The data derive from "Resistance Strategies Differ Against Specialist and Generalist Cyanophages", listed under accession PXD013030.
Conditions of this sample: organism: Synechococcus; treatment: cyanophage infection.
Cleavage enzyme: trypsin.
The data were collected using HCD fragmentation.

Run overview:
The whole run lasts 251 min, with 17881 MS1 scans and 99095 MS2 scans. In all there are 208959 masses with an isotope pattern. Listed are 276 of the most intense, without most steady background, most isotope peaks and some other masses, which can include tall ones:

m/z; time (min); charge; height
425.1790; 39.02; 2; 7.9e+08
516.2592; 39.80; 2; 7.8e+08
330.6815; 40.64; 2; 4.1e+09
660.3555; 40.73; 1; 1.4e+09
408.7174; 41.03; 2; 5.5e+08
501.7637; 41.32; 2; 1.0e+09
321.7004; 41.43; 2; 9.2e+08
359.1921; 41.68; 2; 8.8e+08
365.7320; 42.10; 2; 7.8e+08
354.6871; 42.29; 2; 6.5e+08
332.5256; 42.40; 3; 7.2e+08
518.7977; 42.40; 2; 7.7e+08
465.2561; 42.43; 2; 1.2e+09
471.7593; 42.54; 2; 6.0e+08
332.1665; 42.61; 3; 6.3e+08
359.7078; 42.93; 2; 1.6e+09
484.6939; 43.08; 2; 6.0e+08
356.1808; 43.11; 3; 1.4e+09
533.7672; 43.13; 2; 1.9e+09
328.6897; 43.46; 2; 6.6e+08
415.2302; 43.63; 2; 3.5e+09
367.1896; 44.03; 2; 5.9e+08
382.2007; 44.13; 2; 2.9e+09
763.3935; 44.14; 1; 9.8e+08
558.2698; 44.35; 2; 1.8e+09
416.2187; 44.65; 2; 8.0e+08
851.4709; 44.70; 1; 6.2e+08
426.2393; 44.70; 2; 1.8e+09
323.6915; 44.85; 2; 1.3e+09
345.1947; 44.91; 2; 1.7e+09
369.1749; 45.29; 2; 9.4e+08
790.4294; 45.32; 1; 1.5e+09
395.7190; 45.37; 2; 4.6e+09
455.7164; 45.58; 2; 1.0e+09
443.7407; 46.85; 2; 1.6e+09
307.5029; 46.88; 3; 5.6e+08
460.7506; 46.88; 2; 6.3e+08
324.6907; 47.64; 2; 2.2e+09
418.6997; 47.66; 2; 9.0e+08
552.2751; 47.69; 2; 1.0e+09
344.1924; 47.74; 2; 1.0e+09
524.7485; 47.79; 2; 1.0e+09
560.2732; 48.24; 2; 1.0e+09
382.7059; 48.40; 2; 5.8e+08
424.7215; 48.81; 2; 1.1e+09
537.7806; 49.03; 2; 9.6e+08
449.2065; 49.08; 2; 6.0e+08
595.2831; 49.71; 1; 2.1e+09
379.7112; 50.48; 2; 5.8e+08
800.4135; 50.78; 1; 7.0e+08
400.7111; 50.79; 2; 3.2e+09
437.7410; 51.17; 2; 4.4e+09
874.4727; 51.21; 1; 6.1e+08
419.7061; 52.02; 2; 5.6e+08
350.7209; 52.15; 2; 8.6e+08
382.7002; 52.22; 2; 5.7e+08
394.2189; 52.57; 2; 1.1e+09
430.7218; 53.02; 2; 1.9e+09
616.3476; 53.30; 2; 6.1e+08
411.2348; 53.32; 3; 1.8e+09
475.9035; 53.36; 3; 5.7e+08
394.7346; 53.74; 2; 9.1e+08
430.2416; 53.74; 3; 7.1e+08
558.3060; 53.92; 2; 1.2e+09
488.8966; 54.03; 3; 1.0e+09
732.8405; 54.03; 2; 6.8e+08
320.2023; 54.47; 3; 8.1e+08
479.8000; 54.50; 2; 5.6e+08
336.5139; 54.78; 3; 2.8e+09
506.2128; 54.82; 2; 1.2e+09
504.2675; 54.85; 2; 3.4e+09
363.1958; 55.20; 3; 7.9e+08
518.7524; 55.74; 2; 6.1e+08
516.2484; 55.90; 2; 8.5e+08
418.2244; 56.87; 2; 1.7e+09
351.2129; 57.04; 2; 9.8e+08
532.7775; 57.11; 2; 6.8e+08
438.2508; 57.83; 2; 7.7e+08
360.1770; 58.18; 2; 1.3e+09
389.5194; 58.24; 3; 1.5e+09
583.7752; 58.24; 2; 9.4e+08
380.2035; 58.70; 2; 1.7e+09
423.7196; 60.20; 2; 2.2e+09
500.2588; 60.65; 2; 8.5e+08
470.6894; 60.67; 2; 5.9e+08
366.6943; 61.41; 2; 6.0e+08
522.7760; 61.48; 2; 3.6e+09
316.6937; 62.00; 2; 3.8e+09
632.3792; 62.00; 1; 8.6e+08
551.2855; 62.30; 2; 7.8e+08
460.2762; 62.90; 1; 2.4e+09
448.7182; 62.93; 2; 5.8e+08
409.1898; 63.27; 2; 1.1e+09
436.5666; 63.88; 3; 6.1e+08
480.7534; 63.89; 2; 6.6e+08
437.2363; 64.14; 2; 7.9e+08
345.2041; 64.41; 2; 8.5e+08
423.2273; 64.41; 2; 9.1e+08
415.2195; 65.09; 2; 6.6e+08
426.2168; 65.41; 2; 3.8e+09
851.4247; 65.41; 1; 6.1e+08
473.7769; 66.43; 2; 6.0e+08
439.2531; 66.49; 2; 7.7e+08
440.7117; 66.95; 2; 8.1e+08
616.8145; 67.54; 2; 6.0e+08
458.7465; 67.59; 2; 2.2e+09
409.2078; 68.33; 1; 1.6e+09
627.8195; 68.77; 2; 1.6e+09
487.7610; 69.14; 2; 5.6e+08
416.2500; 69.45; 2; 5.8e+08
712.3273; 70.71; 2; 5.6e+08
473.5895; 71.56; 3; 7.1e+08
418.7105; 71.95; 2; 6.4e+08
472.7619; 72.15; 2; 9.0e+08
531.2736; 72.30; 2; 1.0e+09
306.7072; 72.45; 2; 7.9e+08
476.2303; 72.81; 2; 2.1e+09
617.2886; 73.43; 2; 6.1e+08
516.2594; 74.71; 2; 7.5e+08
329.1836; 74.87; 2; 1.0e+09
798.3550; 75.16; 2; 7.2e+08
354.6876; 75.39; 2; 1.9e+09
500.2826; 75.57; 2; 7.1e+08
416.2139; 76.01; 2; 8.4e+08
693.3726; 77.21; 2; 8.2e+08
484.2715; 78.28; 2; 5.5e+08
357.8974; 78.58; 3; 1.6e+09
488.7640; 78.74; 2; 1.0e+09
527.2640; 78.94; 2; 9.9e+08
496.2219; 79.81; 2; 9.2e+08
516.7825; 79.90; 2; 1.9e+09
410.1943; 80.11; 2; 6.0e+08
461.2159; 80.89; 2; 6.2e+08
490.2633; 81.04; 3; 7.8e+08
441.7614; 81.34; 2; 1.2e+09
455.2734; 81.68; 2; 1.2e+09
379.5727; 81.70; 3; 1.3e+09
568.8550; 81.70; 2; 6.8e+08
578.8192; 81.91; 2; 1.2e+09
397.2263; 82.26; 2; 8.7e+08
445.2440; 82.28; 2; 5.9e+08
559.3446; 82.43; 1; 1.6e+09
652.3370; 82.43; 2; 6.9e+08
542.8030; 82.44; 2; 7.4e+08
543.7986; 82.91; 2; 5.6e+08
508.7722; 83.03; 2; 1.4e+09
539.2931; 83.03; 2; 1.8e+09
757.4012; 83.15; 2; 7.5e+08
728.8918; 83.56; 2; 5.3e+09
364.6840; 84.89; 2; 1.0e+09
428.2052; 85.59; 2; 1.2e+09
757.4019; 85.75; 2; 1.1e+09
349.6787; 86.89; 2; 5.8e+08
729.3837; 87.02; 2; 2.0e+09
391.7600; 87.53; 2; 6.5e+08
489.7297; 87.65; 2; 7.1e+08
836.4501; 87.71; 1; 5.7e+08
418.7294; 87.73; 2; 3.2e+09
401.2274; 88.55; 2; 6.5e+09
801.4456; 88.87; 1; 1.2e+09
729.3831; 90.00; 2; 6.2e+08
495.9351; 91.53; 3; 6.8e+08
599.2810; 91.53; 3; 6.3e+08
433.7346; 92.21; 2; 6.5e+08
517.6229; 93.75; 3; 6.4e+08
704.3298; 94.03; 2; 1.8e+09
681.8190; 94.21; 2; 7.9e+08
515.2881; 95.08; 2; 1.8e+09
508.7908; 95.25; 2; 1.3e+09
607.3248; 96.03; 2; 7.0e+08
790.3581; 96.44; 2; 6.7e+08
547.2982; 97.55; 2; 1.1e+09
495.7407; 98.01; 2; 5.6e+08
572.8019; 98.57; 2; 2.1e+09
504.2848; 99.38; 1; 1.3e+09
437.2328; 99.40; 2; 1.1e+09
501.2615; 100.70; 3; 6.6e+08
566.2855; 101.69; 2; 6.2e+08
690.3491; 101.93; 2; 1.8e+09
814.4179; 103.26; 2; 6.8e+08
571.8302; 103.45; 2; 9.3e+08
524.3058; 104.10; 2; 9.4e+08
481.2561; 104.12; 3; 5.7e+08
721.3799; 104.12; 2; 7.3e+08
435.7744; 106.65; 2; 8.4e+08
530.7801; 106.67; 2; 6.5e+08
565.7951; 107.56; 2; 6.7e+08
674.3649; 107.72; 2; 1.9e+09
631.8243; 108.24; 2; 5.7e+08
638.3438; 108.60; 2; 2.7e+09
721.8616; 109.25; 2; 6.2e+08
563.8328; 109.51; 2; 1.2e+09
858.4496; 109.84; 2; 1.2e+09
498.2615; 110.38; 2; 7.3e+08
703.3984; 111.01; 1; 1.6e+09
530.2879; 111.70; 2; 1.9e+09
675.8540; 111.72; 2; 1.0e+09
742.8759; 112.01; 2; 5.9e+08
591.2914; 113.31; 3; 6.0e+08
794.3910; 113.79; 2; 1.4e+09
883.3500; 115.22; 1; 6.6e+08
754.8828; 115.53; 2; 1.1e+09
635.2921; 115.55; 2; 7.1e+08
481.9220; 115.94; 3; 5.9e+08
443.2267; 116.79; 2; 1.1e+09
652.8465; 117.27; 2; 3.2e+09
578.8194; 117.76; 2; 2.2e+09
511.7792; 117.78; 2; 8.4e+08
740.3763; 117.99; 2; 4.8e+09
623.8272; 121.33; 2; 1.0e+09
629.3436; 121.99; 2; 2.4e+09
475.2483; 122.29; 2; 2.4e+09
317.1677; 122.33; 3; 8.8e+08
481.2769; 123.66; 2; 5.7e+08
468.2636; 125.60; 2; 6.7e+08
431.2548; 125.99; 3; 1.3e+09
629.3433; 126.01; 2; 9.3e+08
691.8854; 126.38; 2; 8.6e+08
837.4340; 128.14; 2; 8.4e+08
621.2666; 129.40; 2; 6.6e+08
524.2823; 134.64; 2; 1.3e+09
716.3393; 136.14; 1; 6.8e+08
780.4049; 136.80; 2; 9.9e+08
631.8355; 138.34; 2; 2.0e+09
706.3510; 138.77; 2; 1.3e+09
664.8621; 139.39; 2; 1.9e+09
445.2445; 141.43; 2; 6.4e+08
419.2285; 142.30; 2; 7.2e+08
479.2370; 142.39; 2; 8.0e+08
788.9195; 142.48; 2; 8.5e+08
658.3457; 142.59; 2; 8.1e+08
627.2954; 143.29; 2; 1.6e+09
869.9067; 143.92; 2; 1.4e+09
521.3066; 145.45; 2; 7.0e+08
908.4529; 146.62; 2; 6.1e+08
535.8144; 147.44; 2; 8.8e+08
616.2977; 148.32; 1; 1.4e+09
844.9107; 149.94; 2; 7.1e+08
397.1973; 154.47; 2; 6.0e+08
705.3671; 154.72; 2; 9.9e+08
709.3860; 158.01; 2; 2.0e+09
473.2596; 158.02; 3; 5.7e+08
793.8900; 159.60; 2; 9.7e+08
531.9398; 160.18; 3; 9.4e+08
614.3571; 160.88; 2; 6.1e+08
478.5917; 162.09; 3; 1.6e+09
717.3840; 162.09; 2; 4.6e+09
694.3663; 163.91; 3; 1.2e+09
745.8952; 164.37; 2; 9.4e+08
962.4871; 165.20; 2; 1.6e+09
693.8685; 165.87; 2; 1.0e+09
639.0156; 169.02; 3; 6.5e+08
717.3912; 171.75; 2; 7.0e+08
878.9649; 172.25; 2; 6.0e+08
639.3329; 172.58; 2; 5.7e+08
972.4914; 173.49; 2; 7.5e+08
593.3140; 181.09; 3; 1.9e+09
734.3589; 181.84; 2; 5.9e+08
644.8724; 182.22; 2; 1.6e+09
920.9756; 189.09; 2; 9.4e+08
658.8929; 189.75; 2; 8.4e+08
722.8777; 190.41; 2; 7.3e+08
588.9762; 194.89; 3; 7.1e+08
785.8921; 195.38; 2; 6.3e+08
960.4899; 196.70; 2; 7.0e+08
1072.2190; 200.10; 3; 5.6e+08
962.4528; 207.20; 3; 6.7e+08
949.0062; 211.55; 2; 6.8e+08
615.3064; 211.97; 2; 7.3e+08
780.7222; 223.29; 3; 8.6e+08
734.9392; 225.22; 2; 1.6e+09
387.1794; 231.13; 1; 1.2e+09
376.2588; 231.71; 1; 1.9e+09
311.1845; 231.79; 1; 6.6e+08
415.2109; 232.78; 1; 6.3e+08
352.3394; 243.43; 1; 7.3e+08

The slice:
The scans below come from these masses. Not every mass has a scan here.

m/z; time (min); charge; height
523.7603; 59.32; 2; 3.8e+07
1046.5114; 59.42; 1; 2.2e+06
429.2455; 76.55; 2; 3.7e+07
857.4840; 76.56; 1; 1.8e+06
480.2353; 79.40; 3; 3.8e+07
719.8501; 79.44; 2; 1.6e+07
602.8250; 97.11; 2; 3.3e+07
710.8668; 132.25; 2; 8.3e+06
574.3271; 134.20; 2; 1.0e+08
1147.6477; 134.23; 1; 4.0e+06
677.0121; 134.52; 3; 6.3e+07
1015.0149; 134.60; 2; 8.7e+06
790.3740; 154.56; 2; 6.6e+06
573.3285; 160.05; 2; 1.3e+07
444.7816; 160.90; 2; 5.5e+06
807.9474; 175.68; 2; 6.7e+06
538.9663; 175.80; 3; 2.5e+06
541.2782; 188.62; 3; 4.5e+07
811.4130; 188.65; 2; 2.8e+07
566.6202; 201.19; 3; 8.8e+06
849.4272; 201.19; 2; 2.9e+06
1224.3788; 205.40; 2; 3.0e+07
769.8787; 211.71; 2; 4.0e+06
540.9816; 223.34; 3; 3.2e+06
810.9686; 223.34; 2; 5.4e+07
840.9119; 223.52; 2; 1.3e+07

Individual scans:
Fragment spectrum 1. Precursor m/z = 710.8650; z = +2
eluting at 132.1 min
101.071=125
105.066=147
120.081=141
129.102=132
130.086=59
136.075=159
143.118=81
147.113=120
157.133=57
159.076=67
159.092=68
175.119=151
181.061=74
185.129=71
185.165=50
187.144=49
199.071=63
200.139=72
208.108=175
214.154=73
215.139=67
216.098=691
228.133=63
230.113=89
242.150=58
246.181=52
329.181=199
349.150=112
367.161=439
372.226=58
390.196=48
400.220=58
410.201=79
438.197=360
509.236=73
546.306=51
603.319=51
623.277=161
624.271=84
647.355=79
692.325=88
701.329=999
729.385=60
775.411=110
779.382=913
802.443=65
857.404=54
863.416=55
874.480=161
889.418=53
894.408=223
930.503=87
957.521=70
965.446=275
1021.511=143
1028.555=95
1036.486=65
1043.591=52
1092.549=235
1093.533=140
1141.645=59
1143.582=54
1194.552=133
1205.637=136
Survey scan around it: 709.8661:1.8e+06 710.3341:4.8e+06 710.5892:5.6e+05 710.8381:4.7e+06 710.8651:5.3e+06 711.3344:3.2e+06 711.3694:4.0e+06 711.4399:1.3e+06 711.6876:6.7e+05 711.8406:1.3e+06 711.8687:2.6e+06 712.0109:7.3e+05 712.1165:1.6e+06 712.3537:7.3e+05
Peptide: SQLAM(+15.99)VQTNWVK 99%
Annotation:
101.071  imm Q
129.102  y_1-18
130.086  y_1-17
147.113  y_1
159.092  imm W
199.071  b_2-17
216.098  b_2
246.181  y_2
329.181  b_3
372.226  a_4
400.220  b_4
546.306  y_4
603.319  y_10(2+)
647.355  y_5
775.411  y_6
874.480  y_7
957.521  y_8-64
1021.511  y_8
1028.555  y_9-64
1092.549  y_9
1205.637  y_10
Probable second peptide in the scan: QPTGAADPASYWR [z=2] - y_1 175.119, y_6 779.382, y_7 894.408, y_8 965.446, y_9 1036.486, y_11 1194.552

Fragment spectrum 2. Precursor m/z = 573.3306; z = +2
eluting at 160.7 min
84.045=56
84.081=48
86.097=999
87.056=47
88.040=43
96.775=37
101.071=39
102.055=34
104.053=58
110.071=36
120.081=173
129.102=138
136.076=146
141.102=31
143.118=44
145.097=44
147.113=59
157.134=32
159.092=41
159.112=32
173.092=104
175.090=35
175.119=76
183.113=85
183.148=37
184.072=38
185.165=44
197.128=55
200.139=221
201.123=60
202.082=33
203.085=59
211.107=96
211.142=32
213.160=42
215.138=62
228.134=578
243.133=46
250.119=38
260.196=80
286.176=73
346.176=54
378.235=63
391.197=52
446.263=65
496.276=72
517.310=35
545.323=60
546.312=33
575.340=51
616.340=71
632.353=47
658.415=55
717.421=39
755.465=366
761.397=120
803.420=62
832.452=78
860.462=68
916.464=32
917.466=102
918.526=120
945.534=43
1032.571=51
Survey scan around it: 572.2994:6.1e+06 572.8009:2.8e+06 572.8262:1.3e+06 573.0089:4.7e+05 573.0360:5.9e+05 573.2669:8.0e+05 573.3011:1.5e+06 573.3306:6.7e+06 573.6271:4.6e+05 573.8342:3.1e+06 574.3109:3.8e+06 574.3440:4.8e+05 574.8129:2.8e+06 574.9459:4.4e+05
Peptide: INYPLVADLK 99%
Annotation:
84.081  imm K-17
86.097  imm L/I
87.056  imm N
88.040  imm D
129.102  y_1-18
136.076  imm Y
147.113  y_1
183.148  internal PL-28
185.165  internal LV-28
200.139  a_2
211.107  b_2-17
211.142  internal PL
213.160  internal LV
228.134  b_2
260.196  y_2
378.235  y_7(2+)
391.197  b_3
446.263  y_4
496.276  internal PLVAD
545.323  y_5
658.415  y_6
755.465  y_7
918.526  y_8
1032.571  y_9

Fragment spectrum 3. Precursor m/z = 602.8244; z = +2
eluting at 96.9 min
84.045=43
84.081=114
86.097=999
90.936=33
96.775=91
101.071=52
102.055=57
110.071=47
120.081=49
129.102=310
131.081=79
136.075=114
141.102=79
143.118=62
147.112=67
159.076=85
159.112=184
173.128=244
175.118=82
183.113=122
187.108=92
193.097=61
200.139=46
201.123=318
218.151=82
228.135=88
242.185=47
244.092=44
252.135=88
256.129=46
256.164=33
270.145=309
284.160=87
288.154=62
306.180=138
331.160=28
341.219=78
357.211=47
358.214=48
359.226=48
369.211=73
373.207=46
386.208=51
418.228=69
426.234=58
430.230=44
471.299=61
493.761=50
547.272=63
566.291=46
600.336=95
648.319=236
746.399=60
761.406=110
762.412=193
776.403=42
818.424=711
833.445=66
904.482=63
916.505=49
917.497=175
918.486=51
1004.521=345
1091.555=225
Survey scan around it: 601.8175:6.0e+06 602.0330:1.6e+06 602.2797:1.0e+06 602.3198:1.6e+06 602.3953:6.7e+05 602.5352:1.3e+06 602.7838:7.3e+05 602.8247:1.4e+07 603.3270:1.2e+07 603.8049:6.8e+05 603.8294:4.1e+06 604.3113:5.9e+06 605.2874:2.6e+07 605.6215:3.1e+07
Peptide: ISSVGLTEAEAK 99%
Annotation:
84.045  imm E-18
84.081  imm K-17
86.097  imm L/I
102.055  imm E
129.102  y_1-18
147.112  y_1
159.112  internal SV-28
173.128  a_2
183.113  b_2-18
187.108  internal SV
200.139  y_2-18
201.123  b_2
218.151  y_2
270.145  b_3-18
288.154  b_3
331.160  internal SSVG
357.211  internal SVGL
369.211  b_4-18
418.228  y_4
426.234  b_5-18
493.761  y_10-18(2+)
547.272  y_5
648.319  y_6
761.406  y_7
818.424  y_8
917.497  y_9
1004.521  y_10
1091.555  y_11

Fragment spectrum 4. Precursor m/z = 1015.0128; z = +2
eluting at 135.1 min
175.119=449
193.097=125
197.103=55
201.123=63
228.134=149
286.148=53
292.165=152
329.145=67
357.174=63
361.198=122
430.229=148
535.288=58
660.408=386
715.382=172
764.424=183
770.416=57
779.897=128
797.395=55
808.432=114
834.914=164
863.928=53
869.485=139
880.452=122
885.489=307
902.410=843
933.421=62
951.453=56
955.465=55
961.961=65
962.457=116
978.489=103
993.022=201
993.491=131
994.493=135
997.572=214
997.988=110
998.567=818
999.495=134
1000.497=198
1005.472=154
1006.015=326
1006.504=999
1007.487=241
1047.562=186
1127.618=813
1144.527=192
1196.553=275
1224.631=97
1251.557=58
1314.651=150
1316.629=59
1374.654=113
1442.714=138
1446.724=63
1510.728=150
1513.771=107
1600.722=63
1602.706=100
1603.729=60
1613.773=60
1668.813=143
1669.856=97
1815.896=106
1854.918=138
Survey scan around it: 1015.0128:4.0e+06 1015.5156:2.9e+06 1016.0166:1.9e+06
Peptide: GRFPSQNDLEAVQGNIQR 99%
Annotation:
175.119  y_1
197.103  b_2-17
228.134  internal VQ
286.148  y_2-17
361.198  b_3
715.382  y_6
834.914  y_15(2+)
863.928  b_16(2+)
885.489  y_8
902.410  b_8
1006.015  prec-18(2+)
1006.504  prec-17(2+)
1127.618  y_10
1144.527  b_10
1224.631  y_11-18
1314.651  b_12
1442.714  b_13
1613.773  b_15
1668.813  y_15
1815.896  y_16
1854.918  b_17

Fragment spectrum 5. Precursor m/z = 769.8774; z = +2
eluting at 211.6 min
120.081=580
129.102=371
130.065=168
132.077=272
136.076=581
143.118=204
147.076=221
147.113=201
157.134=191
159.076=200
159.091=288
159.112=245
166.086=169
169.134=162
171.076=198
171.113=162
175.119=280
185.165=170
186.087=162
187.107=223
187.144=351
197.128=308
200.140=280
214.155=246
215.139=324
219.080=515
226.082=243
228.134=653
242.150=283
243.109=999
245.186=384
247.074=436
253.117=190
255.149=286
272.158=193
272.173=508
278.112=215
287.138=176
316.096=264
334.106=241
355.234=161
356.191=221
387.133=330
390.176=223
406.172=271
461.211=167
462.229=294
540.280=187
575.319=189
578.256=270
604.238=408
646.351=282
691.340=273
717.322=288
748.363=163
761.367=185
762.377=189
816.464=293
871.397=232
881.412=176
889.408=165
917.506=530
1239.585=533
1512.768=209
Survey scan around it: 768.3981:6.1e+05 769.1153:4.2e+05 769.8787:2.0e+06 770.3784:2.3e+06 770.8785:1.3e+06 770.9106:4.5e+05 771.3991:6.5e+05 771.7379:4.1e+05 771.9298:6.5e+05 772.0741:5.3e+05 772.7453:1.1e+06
Peptide: DMSAQALTAYNQLL 90%
Annotation:
136.076  imm Y
219.080  a_2
245.186  y_2
247.074  b_2
316.096  b_3-18
334.106  b_3
355.234  y_3-18
356.191  internal NQL
387.133  b_4-18
406.172  internal YNQ
604.238  b_6
717.322  b_7
761.367  prec-17(2+)
871.397  b_9-18
889.408  b_9
917.506  y_8-18

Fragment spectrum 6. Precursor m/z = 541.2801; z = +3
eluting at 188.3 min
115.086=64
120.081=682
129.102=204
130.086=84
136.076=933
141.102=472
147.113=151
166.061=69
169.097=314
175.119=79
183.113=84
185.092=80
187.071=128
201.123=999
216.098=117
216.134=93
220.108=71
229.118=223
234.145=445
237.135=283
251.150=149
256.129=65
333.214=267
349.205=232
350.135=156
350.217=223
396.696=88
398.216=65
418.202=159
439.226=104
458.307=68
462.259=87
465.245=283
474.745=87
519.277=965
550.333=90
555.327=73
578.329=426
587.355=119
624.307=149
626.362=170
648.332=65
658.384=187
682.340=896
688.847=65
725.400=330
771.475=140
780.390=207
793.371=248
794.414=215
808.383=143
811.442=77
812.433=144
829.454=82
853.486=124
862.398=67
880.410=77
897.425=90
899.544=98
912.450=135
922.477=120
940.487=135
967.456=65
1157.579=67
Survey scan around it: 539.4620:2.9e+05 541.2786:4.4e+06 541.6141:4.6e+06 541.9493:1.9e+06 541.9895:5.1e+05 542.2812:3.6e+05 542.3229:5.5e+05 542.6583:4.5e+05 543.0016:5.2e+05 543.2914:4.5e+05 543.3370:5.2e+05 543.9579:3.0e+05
Peptide: DLVHLFSQYGEVSK 99%
Annotation:
120.081  imm F
129.102  y_1-18
130.086  y_1-17
136.076  imm Y
147.113  y_1
187.071  internal GE
201.123  a_2
216.098  internal SQ
216.134  y_2-18
229.118  b_2
234.145  y_2
237.135  internal VH
251.150  internal HL
333.214  y_3
350.135  internal YGE
350.217  internal LVH
396.696  y_7-18(2+)
398.216  internal HLF
462.259  y_4
465.245  b_4
519.277  y_5
550.333  a_5
578.329  b_5
682.340  y_6
688.847  y_12-17(2+)
725.400  b_6
793.371  y_7-17
794.414  b_7-18
812.433  b_7
880.410  y_8-17
897.425  y_8
922.477  b_8-18
940.487  b_8
1157.579  y_10

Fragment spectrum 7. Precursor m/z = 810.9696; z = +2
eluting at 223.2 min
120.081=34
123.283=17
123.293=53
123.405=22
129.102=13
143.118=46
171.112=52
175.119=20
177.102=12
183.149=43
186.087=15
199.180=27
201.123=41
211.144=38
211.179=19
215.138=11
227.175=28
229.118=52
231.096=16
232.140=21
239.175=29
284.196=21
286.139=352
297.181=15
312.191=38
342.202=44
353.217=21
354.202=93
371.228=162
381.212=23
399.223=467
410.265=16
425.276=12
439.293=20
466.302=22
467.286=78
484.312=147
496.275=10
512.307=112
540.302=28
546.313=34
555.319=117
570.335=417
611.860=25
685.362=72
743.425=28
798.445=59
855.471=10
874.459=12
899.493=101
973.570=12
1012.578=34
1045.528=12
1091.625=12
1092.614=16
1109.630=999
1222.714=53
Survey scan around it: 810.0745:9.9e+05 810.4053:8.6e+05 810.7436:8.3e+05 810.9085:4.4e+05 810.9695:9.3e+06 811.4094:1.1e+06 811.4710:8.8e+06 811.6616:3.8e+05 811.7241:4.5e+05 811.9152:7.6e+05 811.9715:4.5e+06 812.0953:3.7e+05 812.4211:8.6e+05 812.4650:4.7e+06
Peptide: GIDLLPLTIDPLQGR 99%
Annotation:
143.118  a_2
171.112  b_2
175.119  y_1
183.149  internal LP-28
186.087  internal QG
199.180  internal LL-28
201.123  internal ID-28
211.144  internal LP
215.138  internal LT
227.175  internal LL
229.118  internal ID
232.140  y_2
286.139  b_3
312.191  internal PLT
342.202  internal IDL
371.228  a_4
381.212  b_4-18
399.223  b_4
425.276  internal LPLT
484.312  a_5
512.307  b_5
540.302  internal PLTID
546.313  y_10-18(2+)
555.319  y_10(2+)
570.335  y_5
611.860  y_11(2+)
685.362  y_6
798.445  y_7
899.493  y_8
1012.578  y_9
1091.625  y_10-18
1109.630  y_10
1222.714  y_11

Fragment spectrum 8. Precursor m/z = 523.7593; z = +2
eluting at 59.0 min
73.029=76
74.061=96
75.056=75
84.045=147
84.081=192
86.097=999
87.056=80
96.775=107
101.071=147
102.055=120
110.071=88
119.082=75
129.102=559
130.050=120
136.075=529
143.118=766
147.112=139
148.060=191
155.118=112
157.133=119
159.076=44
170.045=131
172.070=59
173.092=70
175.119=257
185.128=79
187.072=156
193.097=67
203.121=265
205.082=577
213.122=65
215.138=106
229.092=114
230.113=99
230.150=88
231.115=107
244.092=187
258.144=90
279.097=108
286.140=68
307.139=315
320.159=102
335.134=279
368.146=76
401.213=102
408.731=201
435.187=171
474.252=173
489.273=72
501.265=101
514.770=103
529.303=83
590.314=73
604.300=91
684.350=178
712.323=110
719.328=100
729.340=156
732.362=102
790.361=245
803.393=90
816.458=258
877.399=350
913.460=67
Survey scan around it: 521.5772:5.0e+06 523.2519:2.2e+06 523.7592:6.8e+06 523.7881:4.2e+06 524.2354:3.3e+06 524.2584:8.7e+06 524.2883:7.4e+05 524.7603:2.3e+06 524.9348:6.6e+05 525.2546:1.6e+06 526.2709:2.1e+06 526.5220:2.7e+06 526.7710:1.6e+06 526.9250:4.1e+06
Peptide: SKDAVNNIGE 90%
Annotation:
84.045  imm E-18
84.081  imm K-17
86.097  imm L/I
87.056  imm N
102.055  imm E
130.050  y_1-18
148.060  y_1
187.072  y_2-18
205.082  y_2
286.140  internal DAV
501.265  b_5
712.323  b_7-17
729.340  b_7

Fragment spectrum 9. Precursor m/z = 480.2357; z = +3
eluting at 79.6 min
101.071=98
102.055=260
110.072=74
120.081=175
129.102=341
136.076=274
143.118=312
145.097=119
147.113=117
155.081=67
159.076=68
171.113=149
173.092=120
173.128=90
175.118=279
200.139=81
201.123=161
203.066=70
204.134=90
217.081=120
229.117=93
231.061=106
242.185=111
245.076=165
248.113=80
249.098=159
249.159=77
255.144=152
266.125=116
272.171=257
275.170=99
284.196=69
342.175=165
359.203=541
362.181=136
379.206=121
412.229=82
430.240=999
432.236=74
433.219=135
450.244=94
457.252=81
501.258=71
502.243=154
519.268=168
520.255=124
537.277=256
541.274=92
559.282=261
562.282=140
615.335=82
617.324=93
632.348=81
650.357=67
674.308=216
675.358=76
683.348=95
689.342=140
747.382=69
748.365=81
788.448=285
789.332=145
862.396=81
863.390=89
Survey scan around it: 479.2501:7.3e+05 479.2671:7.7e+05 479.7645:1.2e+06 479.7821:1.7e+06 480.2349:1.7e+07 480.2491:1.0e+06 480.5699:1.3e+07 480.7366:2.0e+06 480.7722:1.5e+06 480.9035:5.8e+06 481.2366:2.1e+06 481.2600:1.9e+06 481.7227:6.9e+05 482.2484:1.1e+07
Peptide: QHLASLDDEASPR 99%
Annotation:
101.071  a_1
102.055  imm E
110.072  imm H
159.076  internal AS
173.128  internal SL-28
175.118  y_1
201.123  internal SL
203.066  internal DD-28
217.081  internal DE-28
229.117  internal LD
231.061  internal DD
245.076  internal DE
248.113  b_2-18
249.098  b_2-17
255.144  y_2-17
266.125  b_2
272.171  y_2
342.175  y_3-17
359.203  y_3
362.181  b_3-17
379.206  b_3
412.229  y_4-18
430.240  y_4
432.236  b_4-18
433.219  b_4-17
450.244  b_4
519.268  b_5-18
520.255  b_5-17
537.277  b_5
541.274  y_5-18
559.282  y_5
632.348  b_6-18
650.357  b_6
674.308  y_6
747.382  b_7-18
748.365  b_7-17
789.332  y_7
862.396  b_8-18
863.390  b_8-17

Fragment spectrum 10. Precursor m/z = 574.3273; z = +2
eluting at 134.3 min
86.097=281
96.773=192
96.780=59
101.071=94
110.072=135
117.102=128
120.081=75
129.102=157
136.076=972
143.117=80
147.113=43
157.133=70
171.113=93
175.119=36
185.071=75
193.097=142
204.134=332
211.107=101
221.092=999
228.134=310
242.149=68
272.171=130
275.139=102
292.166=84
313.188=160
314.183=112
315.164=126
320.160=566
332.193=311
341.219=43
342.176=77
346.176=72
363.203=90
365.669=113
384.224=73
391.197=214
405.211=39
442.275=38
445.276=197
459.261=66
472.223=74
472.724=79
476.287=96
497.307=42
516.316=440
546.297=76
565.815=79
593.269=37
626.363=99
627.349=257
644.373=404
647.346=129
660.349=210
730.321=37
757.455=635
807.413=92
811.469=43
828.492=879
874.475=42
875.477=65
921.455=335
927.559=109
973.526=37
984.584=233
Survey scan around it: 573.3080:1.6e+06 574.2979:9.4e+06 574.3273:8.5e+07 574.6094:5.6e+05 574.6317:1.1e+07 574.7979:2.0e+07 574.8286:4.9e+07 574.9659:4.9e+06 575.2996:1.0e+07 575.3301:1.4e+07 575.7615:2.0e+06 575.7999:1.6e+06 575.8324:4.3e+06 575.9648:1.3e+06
Peptide: YGVALQALQGK 99%
Annotation:
86.097  imm L/I
101.071  imm Q
129.102  y_1-18
136.076  imm Y
143.117  internal VA-28
147.113  y_1
171.113  internal VA
193.097  a_2
204.134  y_2
221.092  b_2
228.134  internal GVA
242.149  internal LQ
292.166  a_3
313.188  internal ALQ
314.183  y_3-18
315.164  y_3-17
320.160  b_3
332.193  y_3
341.219  internal GVAL
363.203  a_4
384.224  internal ALQA
391.197  b_4
445.276  y_4
516.316  y_5
565.815  prec-17(2+)
627.349  y_6-17
644.373  y_6
757.455  y_7
811.469  y_8-17
828.492  y_8
927.559  y_9
984.584  y_10

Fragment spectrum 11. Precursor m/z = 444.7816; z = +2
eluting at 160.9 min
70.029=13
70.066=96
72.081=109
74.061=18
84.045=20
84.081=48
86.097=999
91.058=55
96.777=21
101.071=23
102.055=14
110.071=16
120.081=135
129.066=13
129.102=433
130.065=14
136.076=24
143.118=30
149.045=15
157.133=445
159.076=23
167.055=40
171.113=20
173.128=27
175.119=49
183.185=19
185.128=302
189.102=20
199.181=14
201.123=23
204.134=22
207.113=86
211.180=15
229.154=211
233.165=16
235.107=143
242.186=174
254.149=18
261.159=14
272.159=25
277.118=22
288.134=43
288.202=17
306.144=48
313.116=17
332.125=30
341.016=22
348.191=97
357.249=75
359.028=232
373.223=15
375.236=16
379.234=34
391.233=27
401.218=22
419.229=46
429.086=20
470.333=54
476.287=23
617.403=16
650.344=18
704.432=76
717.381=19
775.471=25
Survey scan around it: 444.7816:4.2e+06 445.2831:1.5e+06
Peptide: LASFLKPL 99%
Annotation:
70.066  imm P
84.081  imm K-17
86.097  imm L/I
120.081  imm F
157.133  a_2
159.076  internal AS
185.128  b_2
207.113  internal SF-28
229.154  y_2
233.165  internal FL-28
235.107  internal SF
242.186  internal LK
254.149  b_3-18
261.159  internal FL
272.159  b_3
288.134  internal ASF-18
306.144  internal ASF
348.191  internal SFL
357.249  y_3
379.234  b_7(2+)
391.233  a_4
401.218  b_4-18
419.229  b_4
470.333  y_4
476.287  internal SFLK
617.403  y_5
704.432  y_6
775.471  y_7

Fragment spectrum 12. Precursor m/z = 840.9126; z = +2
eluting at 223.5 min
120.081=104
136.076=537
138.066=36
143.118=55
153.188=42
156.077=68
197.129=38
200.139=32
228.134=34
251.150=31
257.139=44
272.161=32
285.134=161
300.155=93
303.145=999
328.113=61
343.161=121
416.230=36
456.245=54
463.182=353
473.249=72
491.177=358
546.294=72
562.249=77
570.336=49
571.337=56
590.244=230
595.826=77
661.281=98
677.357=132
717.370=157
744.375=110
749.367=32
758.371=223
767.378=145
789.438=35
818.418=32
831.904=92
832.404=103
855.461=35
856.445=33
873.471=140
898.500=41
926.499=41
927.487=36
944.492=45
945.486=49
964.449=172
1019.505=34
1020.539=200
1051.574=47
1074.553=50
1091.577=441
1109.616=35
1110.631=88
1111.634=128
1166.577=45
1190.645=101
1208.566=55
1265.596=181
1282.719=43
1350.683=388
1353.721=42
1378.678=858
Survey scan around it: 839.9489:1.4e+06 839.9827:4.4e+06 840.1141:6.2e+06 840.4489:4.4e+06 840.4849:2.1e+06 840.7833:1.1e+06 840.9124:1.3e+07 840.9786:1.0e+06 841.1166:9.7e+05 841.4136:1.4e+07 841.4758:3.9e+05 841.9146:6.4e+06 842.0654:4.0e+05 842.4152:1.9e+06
Peptide: (-17.03)-QTDYVAFRPFGIHF 99%
Annotation:
120.081  imm F
136.076  imm Y
251.150  internal IH
285.134  y_2-18
303.145  y_2
328.113  b_3
416.230  y_3
463.182  a_4
473.249  y_4
491.177  b_4
546.294  y_9(2+)
562.249  a_5
590.244  b_5
595.826  y_10(2+)
661.281  b_6
677.357  y_11(2+)
717.370  y_6
749.367  b_13-18(2+)
758.371  b_13(2+)
831.904  prec-18(2+)
832.404  prec-17(2+)
856.445  y_7-17
873.471  y_7
964.449  b_8
1020.539  y_8
1074.553  y_9-17
1091.577  y_9
1190.645  y_10
1208.566  b_10
1265.596  b_11
1350.683  a_12
1378.678  b_12

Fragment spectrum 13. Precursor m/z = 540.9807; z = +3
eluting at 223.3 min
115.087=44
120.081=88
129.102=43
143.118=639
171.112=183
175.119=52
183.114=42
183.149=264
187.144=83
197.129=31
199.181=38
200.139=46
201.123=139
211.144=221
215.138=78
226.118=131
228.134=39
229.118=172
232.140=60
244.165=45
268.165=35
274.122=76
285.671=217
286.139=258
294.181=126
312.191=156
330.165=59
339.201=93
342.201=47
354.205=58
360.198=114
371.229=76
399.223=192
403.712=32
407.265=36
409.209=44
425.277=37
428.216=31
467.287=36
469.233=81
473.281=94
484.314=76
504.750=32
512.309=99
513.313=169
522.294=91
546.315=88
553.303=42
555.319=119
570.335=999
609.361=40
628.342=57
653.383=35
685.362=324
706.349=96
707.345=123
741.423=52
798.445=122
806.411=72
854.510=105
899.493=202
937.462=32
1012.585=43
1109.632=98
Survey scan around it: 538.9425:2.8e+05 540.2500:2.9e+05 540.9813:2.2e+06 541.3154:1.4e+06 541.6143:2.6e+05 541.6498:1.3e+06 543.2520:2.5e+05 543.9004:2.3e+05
Same neutral mass as scan 7, in a different charge state and at about the same time. The peaks in common include that scan's y_2, y_5, y_6, y_7, y_8, y_9, y_10 and y_10(2+).
Peptide: GIDLLPLTIDPLQGR 99%
Annotation:
143.118  a_2
171.112  b_2
175.119  y_1
183.149  internal LP-28
187.144  internal LT-28
197.129  internal LT-18
201.123  internal ID-28
211.144  internal LP
215.138  internal LT
229.118  internal ID
232.140  y_2
285.671  y_5(2+)
286.139  b_3
294.181  internal PLT-18
312.191  internal PLT
330.165  internal TID
339.201  internal PLQ
342.201  internal IDL
360.198  y_3
371.229  a_4
399.223  b_4
425.277  internal LPLT
473.281  y_4
484.314  a_5
512.309  b_5
546.315  y_10-18(2+)
553.303  y_5-17
555.319  y_10(2+)
570.335  y_5
609.361  b_6
685.362  y_6
798.445  y_7
899.493  y_8
1012.585  y_9
1109.632  y_10

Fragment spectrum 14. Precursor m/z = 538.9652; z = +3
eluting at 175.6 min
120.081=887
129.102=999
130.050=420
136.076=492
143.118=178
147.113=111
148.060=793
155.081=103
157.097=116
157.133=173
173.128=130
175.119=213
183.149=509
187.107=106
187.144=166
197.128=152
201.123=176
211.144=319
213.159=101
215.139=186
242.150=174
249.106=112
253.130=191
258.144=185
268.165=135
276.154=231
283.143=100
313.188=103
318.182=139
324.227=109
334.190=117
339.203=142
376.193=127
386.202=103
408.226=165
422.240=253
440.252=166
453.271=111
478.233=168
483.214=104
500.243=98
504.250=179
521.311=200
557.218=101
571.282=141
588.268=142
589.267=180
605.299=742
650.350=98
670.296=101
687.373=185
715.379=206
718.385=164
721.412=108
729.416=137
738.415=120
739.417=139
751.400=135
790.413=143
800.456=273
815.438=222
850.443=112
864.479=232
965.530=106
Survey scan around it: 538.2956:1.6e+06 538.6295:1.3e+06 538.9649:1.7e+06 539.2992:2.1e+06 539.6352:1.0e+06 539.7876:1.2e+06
Peptide: IPLLEYAPITQNSR 99%
Annotation:
136.076  imm Y
175.119  y_1
183.149  a_2
211.144  b_2
324.227  b_3
376.193  y_3
408.226  y_7(2+)
440.252  internal PITQ
453.271  internal PLLE
504.250  y_4
588.268  y_5-17
605.299  y_5
687.373  internal PLLEYA
718.385  y_6
729.416  b_6
751.400  y_13(2+)
800.456  b_7
815.438  y_7

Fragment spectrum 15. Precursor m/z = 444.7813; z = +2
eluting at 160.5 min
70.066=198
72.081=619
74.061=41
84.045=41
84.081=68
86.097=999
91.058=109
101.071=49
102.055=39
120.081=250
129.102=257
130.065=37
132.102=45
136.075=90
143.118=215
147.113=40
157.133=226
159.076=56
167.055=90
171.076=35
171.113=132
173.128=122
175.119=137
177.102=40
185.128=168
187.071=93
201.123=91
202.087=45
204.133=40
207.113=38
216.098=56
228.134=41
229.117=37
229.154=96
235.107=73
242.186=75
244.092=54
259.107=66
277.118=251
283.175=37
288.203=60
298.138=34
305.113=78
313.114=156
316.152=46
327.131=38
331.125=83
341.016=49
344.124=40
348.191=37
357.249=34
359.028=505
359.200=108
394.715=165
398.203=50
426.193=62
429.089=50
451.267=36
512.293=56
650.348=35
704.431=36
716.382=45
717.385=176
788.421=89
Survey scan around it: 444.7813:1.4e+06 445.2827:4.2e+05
Same neutral mass and time as scan 11, whose b_2, y_2, y_3 and y_6 recur. So it is probably the same peptide, although on its own this scan gives no match.
Peptide: no confident match

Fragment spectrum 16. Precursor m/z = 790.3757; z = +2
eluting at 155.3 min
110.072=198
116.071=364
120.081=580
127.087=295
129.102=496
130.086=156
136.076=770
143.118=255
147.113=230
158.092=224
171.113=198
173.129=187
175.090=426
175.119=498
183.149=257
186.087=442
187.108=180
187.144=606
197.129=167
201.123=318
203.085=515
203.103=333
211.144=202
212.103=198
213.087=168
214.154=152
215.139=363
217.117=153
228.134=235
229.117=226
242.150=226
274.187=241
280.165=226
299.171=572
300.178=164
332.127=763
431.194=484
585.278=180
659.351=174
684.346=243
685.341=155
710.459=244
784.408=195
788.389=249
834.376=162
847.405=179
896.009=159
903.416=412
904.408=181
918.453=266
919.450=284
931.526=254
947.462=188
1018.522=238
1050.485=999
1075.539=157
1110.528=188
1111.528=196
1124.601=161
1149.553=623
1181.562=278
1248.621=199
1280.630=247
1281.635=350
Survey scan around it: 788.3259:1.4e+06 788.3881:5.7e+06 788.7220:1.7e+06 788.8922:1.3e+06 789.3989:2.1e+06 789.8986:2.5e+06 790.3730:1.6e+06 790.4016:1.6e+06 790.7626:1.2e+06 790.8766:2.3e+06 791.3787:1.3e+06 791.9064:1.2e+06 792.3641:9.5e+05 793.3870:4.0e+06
Peptide: AMEVVFDEQELNR 99%
Annotation:
120.081  imm F
158.092  y_1-17
175.090  a_2
175.119  y_1
203.085  b_2
332.127  b_3
431.194  b_4
659.351  y_5
788.389  y_6
903.416  y_7
1050.485  y_8
1149.553  y_9
1248.621  y_10

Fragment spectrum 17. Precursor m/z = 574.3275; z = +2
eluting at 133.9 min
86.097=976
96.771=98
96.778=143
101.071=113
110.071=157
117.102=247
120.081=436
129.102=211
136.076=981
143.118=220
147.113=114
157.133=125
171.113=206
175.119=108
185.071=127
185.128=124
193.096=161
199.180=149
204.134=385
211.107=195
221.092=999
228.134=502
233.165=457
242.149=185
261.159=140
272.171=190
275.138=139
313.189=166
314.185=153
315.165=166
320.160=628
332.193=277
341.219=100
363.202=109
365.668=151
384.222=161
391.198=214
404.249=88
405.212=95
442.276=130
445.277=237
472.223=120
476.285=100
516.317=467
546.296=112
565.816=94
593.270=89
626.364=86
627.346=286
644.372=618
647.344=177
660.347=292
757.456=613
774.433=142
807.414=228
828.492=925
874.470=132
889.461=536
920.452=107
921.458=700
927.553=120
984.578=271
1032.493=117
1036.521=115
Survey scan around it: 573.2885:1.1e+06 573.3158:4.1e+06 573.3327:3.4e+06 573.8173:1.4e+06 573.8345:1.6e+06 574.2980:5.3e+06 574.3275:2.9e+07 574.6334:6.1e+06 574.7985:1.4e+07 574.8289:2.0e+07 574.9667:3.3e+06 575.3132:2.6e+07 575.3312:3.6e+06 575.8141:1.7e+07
The same precursor as scan 10 and at about the same time. The peaks in common include scan 10's y_3, y_4, y_5, y_6, y_7, y_8, y_9 and y_10.
Peptide: YGVALQALQGK 99%
Annotation:
86.097  imm L/I
101.071  imm Q
129.102  y_1-18
136.076  imm Y
143.118  internal VA-28
147.113  y_1
157.133  internal AL-28
171.113  internal VA
185.128  internal AL
193.096  a_2
204.134  y_2
221.092  b_2
228.134  internal GVA
242.149  internal LQ
313.189  internal ALQ
315.165  y_3-17
320.160  b_3
332.193  y_3
341.219  internal GVAL
363.202  a_4
384.222  internal ALQA
391.198  b_4
445.277  y_4
516.317  y_5
565.816  prec-17(2+)
627.346  y_6-17
644.372  y_6
757.456  y_7
828.492  y_8
927.553  y_9
984.578  y_10

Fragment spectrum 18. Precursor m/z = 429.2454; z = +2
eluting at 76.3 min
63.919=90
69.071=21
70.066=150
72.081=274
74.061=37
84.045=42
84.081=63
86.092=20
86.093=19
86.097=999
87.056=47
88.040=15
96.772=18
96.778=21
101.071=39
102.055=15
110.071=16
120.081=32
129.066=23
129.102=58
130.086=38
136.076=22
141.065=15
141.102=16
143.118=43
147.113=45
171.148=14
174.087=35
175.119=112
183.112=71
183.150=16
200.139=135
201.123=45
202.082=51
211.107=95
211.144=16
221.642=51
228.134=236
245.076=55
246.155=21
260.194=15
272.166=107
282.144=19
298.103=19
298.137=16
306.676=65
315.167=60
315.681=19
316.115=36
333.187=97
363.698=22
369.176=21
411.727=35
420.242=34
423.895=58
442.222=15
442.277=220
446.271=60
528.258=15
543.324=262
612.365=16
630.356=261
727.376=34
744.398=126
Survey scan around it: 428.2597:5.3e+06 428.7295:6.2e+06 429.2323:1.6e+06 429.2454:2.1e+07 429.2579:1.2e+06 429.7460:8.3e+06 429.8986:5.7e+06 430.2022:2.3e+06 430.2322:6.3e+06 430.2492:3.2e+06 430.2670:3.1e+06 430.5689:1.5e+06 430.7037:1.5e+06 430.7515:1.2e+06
Peptide: INSPISAR 99%
Annotation:
70.066  imm P
86.097  imm L/I
87.056  imm N
174.087  internal NS-28
175.119  y_1
183.112  internal IS-18
183.150  internal PI-28
200.139  a_2
201.123  internal IS
202.082  internal NS
211.107  b_2-17
211.144  internal PI
228.134  b_2
246.155  y_2
272.166  y_5(2+)
298.137  b_3-17
306.676  y_6-18(2+)
315.167  b_3
315.681  y_6(2+)
333.187  y_3
363.698  y_7-18(2+)
420.242  prec-18(2+)
446.271  y_4
543.324  y_5
630.356  y_6
727.376  y_7-17
744.398  y_7

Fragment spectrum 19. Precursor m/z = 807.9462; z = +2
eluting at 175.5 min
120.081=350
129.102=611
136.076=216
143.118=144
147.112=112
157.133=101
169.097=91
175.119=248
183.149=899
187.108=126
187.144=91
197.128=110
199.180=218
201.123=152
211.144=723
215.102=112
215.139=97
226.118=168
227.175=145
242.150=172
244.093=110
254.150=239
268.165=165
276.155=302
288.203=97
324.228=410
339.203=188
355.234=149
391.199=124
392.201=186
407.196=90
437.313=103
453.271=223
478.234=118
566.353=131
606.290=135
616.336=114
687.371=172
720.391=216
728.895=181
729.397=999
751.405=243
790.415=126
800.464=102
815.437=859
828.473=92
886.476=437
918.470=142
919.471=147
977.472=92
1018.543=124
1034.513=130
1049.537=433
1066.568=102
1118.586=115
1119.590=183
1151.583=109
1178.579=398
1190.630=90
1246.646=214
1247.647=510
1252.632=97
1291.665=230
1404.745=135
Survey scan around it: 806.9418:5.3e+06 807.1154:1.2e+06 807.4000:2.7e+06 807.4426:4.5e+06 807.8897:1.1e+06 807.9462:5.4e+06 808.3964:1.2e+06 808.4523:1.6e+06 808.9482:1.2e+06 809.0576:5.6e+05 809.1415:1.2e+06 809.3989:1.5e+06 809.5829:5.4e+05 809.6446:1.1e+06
Same neutral mass as scan 14, at another charge and at about the same time. The peaks in common include scan 14's b_2, b_3, y_1, y_7 and y_13(2+).
Peptide: IPLLEYAPITQNSR 99%
Annotation:
136.076  imm Y
175.119  y_1
183.149  a_2
211.144  b_2
324.228  b_3
437.313  b_4
453.271  internal PLLE
566.353  b_5
616.336  internal PLLEY
687.371  internal PLLEYA
751.405  y_13(2+)
815.437  y_7
886.476  y_8
1049.537  y_9
1178.579  y_10
1291.665  y_11
1404.745  y_12

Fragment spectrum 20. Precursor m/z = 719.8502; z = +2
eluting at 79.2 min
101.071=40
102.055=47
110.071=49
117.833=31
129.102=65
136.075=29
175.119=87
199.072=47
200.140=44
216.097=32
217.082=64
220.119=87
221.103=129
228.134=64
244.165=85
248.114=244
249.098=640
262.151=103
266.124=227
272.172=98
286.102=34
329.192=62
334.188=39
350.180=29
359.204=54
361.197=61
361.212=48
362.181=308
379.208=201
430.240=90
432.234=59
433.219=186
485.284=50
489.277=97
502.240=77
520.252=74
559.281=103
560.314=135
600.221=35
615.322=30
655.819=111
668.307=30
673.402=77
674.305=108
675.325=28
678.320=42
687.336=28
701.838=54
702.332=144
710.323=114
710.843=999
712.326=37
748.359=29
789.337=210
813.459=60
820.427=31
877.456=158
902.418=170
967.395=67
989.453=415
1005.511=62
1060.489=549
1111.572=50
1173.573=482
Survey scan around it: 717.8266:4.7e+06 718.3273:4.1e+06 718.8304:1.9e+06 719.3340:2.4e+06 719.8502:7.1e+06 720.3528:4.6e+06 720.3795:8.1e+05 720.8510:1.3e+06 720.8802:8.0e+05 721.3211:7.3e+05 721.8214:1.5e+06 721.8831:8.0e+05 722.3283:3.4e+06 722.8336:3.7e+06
Same neutral mass as scan 9, in a different charge state and at about the same time. Shared peaks include scan 9's b_3, y_1, y_2, y_3, y_4, y_5, y_6 and y_7.
Peptide: QHLASLDDEASPR 99%
Annotation:
101.071  a_1
102.055  imm E
110.071  imm H
175.119  y_1
248.114  b_2-18
249.098  b_2-17
266.124  b_2
272.172  y_2
359.204  y_3
361.197  b_3-18
362.181  b_3-17
379.208  b_3
430.240  y_4
432.234  b_4-18
433.219  b_4-17
520.252  b_5-17
559.281  y_5
655.819  y_12(2+)
674.305  y_6
710.843  prec-18(2+)
748.359  b_7-17
789.337  y_7
902.418  y_8
989.453  y_9
1060.489  y_10
1173.573  y_11

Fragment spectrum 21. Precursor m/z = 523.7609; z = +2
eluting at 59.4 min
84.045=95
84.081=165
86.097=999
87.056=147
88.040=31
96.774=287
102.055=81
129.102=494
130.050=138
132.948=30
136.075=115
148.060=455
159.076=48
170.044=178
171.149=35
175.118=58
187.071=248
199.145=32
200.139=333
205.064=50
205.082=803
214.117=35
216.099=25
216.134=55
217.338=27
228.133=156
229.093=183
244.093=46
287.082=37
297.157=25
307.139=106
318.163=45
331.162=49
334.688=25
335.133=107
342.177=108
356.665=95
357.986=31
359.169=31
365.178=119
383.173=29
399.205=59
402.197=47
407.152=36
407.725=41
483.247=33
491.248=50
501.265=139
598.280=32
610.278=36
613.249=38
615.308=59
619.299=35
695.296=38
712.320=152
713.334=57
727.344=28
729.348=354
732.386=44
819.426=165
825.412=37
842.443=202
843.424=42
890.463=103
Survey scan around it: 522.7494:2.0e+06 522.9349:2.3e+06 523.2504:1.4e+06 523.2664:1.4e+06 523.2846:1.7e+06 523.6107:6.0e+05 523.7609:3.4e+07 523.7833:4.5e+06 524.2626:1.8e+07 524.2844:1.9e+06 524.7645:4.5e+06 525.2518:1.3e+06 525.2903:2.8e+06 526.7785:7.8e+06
The same precursor as scan 8 and at about the same time. The peaks in common include scan 8's b_5, b_7, y_1 and y_2.
Peptide: SKDAVNNIGE 99%
Annotation:
84.045  imm E-18
84.081  imm K-17
86.097  imm L/I
87.056  imm N
88.040  imm D
102.055  imm E
130.050  y_1-18
148.060  y_1
187.071  y_2-18
200.139  internal NI-28
205.082  y_2
214.117  internal VN
216.134  b_2
228.133  internal NI
229.093  internal NN
318.163  y_3
331.162  b_3
342.177  internal NNI
356.665  b_7-17(2+)
365.178  b_7(2+)
402.197  b_4
501.265  b_5
598.280  b_6-17
615.308  b_6
712.320  b_7-17
729.348  b_7
825.412  b_8-17
842.443  b_8

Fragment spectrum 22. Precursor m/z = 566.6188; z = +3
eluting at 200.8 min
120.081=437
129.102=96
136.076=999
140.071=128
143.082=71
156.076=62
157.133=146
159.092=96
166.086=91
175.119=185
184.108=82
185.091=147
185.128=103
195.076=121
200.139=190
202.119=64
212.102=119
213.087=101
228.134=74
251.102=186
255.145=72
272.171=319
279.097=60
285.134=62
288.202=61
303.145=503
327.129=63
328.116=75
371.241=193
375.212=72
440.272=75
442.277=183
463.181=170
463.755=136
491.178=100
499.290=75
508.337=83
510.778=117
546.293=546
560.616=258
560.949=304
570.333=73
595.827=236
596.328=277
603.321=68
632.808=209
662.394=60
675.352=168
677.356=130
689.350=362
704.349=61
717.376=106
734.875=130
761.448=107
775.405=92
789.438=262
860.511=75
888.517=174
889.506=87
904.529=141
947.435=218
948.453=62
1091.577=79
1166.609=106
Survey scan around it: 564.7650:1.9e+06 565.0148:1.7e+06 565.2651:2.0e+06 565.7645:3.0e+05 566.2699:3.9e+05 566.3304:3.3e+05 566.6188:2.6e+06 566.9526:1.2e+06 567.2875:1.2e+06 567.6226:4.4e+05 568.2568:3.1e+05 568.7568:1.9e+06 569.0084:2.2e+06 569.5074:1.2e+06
Compared with scan 12, the neutral mass is about 17.02 Da heavier. Shared peaks include that scan's y_2, y_6, y_9, y_9(2+), y_10(2+) and y_11(2+).
Peptide: QTDYVAFRPFGIHF 99%
Annotation:
120.081  imm F
136.076  imm Y
166.086  y_1
202.119  a_2
212.102  b_2-18
213.087  b_2-17
251.102  internal DY-28
279.097  internal DY
285.134  y_2-18
303.145  y_2
327.129  b_3-18
328.116  b_3-17
375.212  internal AFR
491.178  b_4-17
510.778  y_8(2+)
546.293  y_9(2+)
560.616  prec-18(3+)
560.949  prec-17(3+)
595.827  y_10(2+)
596.328  y_10(2+)+i
632.808  b_11-18(2+)
677.356  y_11(2+)
689.350  b_12-18(2+)
717.376  y_6
734.875  y_12(2+)
1091.577  y_9

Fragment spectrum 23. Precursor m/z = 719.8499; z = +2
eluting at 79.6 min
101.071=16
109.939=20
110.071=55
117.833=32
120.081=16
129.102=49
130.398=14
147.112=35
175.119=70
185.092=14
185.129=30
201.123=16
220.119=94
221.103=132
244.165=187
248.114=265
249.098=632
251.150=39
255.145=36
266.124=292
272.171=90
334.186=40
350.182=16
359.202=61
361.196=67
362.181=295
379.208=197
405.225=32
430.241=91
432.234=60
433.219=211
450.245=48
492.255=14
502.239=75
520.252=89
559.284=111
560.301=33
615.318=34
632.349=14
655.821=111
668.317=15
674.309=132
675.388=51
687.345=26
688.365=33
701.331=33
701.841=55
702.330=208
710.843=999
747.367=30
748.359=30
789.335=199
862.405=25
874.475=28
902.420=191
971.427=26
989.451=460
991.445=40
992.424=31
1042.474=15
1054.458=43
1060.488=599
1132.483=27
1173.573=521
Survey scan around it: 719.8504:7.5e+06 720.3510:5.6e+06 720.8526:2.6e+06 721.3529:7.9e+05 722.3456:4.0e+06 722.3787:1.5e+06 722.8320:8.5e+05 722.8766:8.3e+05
Same neutral mass as scan 9, at another charge and at about the same time. The peaks in common include scan 9's b_4, y_1, y_2, y_3, y_4, y_5, y_6 and y_7.
Peptide: QHLASLDDEASPR 99%
Annotation:
101.071  a_1
110.071  imm H
175.119  y_1
185.092  internal SP
185.129  internal LA
201.123  internal SL
248.114  b_2-18
249.098  b_2-17
251.150  internal HL
255.145  y_2-17
266.124  b_2
272.171  y_2
359.202  y_3
361.196  b_3-18
362.181  b_3-17
379.208  b_3
430.241  y_4
432.234  b_4-18
433.219  b_4-17
450.245  b_4
520.252  b_5-17
559.284  y_5
632.349  b_6-18
655.821  y_12(2+)
674.309  y_6
710.843  prec-18(2+)
748.359  b_7-17
789.335  y_7
862.405  b_8-18
902.420  y_8
989.451  y_9
991.445  b_9-18
992.424  b_9-17
1042.474  y_10-18
1060.488  y_10
1173.573  y_11

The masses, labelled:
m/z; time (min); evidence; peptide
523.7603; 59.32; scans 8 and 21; SKDAVNNIGE
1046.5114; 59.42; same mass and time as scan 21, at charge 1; SKDAVNNIGE
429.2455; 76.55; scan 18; INSPISAR
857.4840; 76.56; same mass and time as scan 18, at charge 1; INSPISAR
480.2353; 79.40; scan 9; QHLASLDDEASPR
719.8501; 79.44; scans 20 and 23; QHLASLDDEASPR
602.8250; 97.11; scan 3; ISSVGLTEAEAK
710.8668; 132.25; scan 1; SQLAM(+15.99)VQTNWVK
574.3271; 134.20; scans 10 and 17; YGVALQALQGK
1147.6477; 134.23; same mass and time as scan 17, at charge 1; YGVALQALQGK
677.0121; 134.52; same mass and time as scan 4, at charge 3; GRFPSQNDLEAVQGNIQR
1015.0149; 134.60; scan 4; GRFPSQNDLEAVQGNIQR
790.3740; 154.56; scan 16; AMEVVFDEQELNR
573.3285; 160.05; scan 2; INYPLVADLK
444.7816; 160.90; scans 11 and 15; LASFLKPL
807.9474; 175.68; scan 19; IPLLEYAPITQNSR
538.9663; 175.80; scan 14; IPLLEYAPITQNSR
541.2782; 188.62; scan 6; DLVHLFSQYGEVSK
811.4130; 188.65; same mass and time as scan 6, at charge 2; DLVHLFSQYGEVSK
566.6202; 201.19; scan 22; QTDYVAFRPFGIHF
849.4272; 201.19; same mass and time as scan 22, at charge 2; QTDYVAFRPFGIHF
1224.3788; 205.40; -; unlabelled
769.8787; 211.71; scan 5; DMSAQALTAYNQLL
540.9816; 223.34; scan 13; GIDLLPLTIDPLQGR
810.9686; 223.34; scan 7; GIDLLPLTIDPLQGR
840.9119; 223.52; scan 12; (-17.03)-QTDYVAFRPFGIHF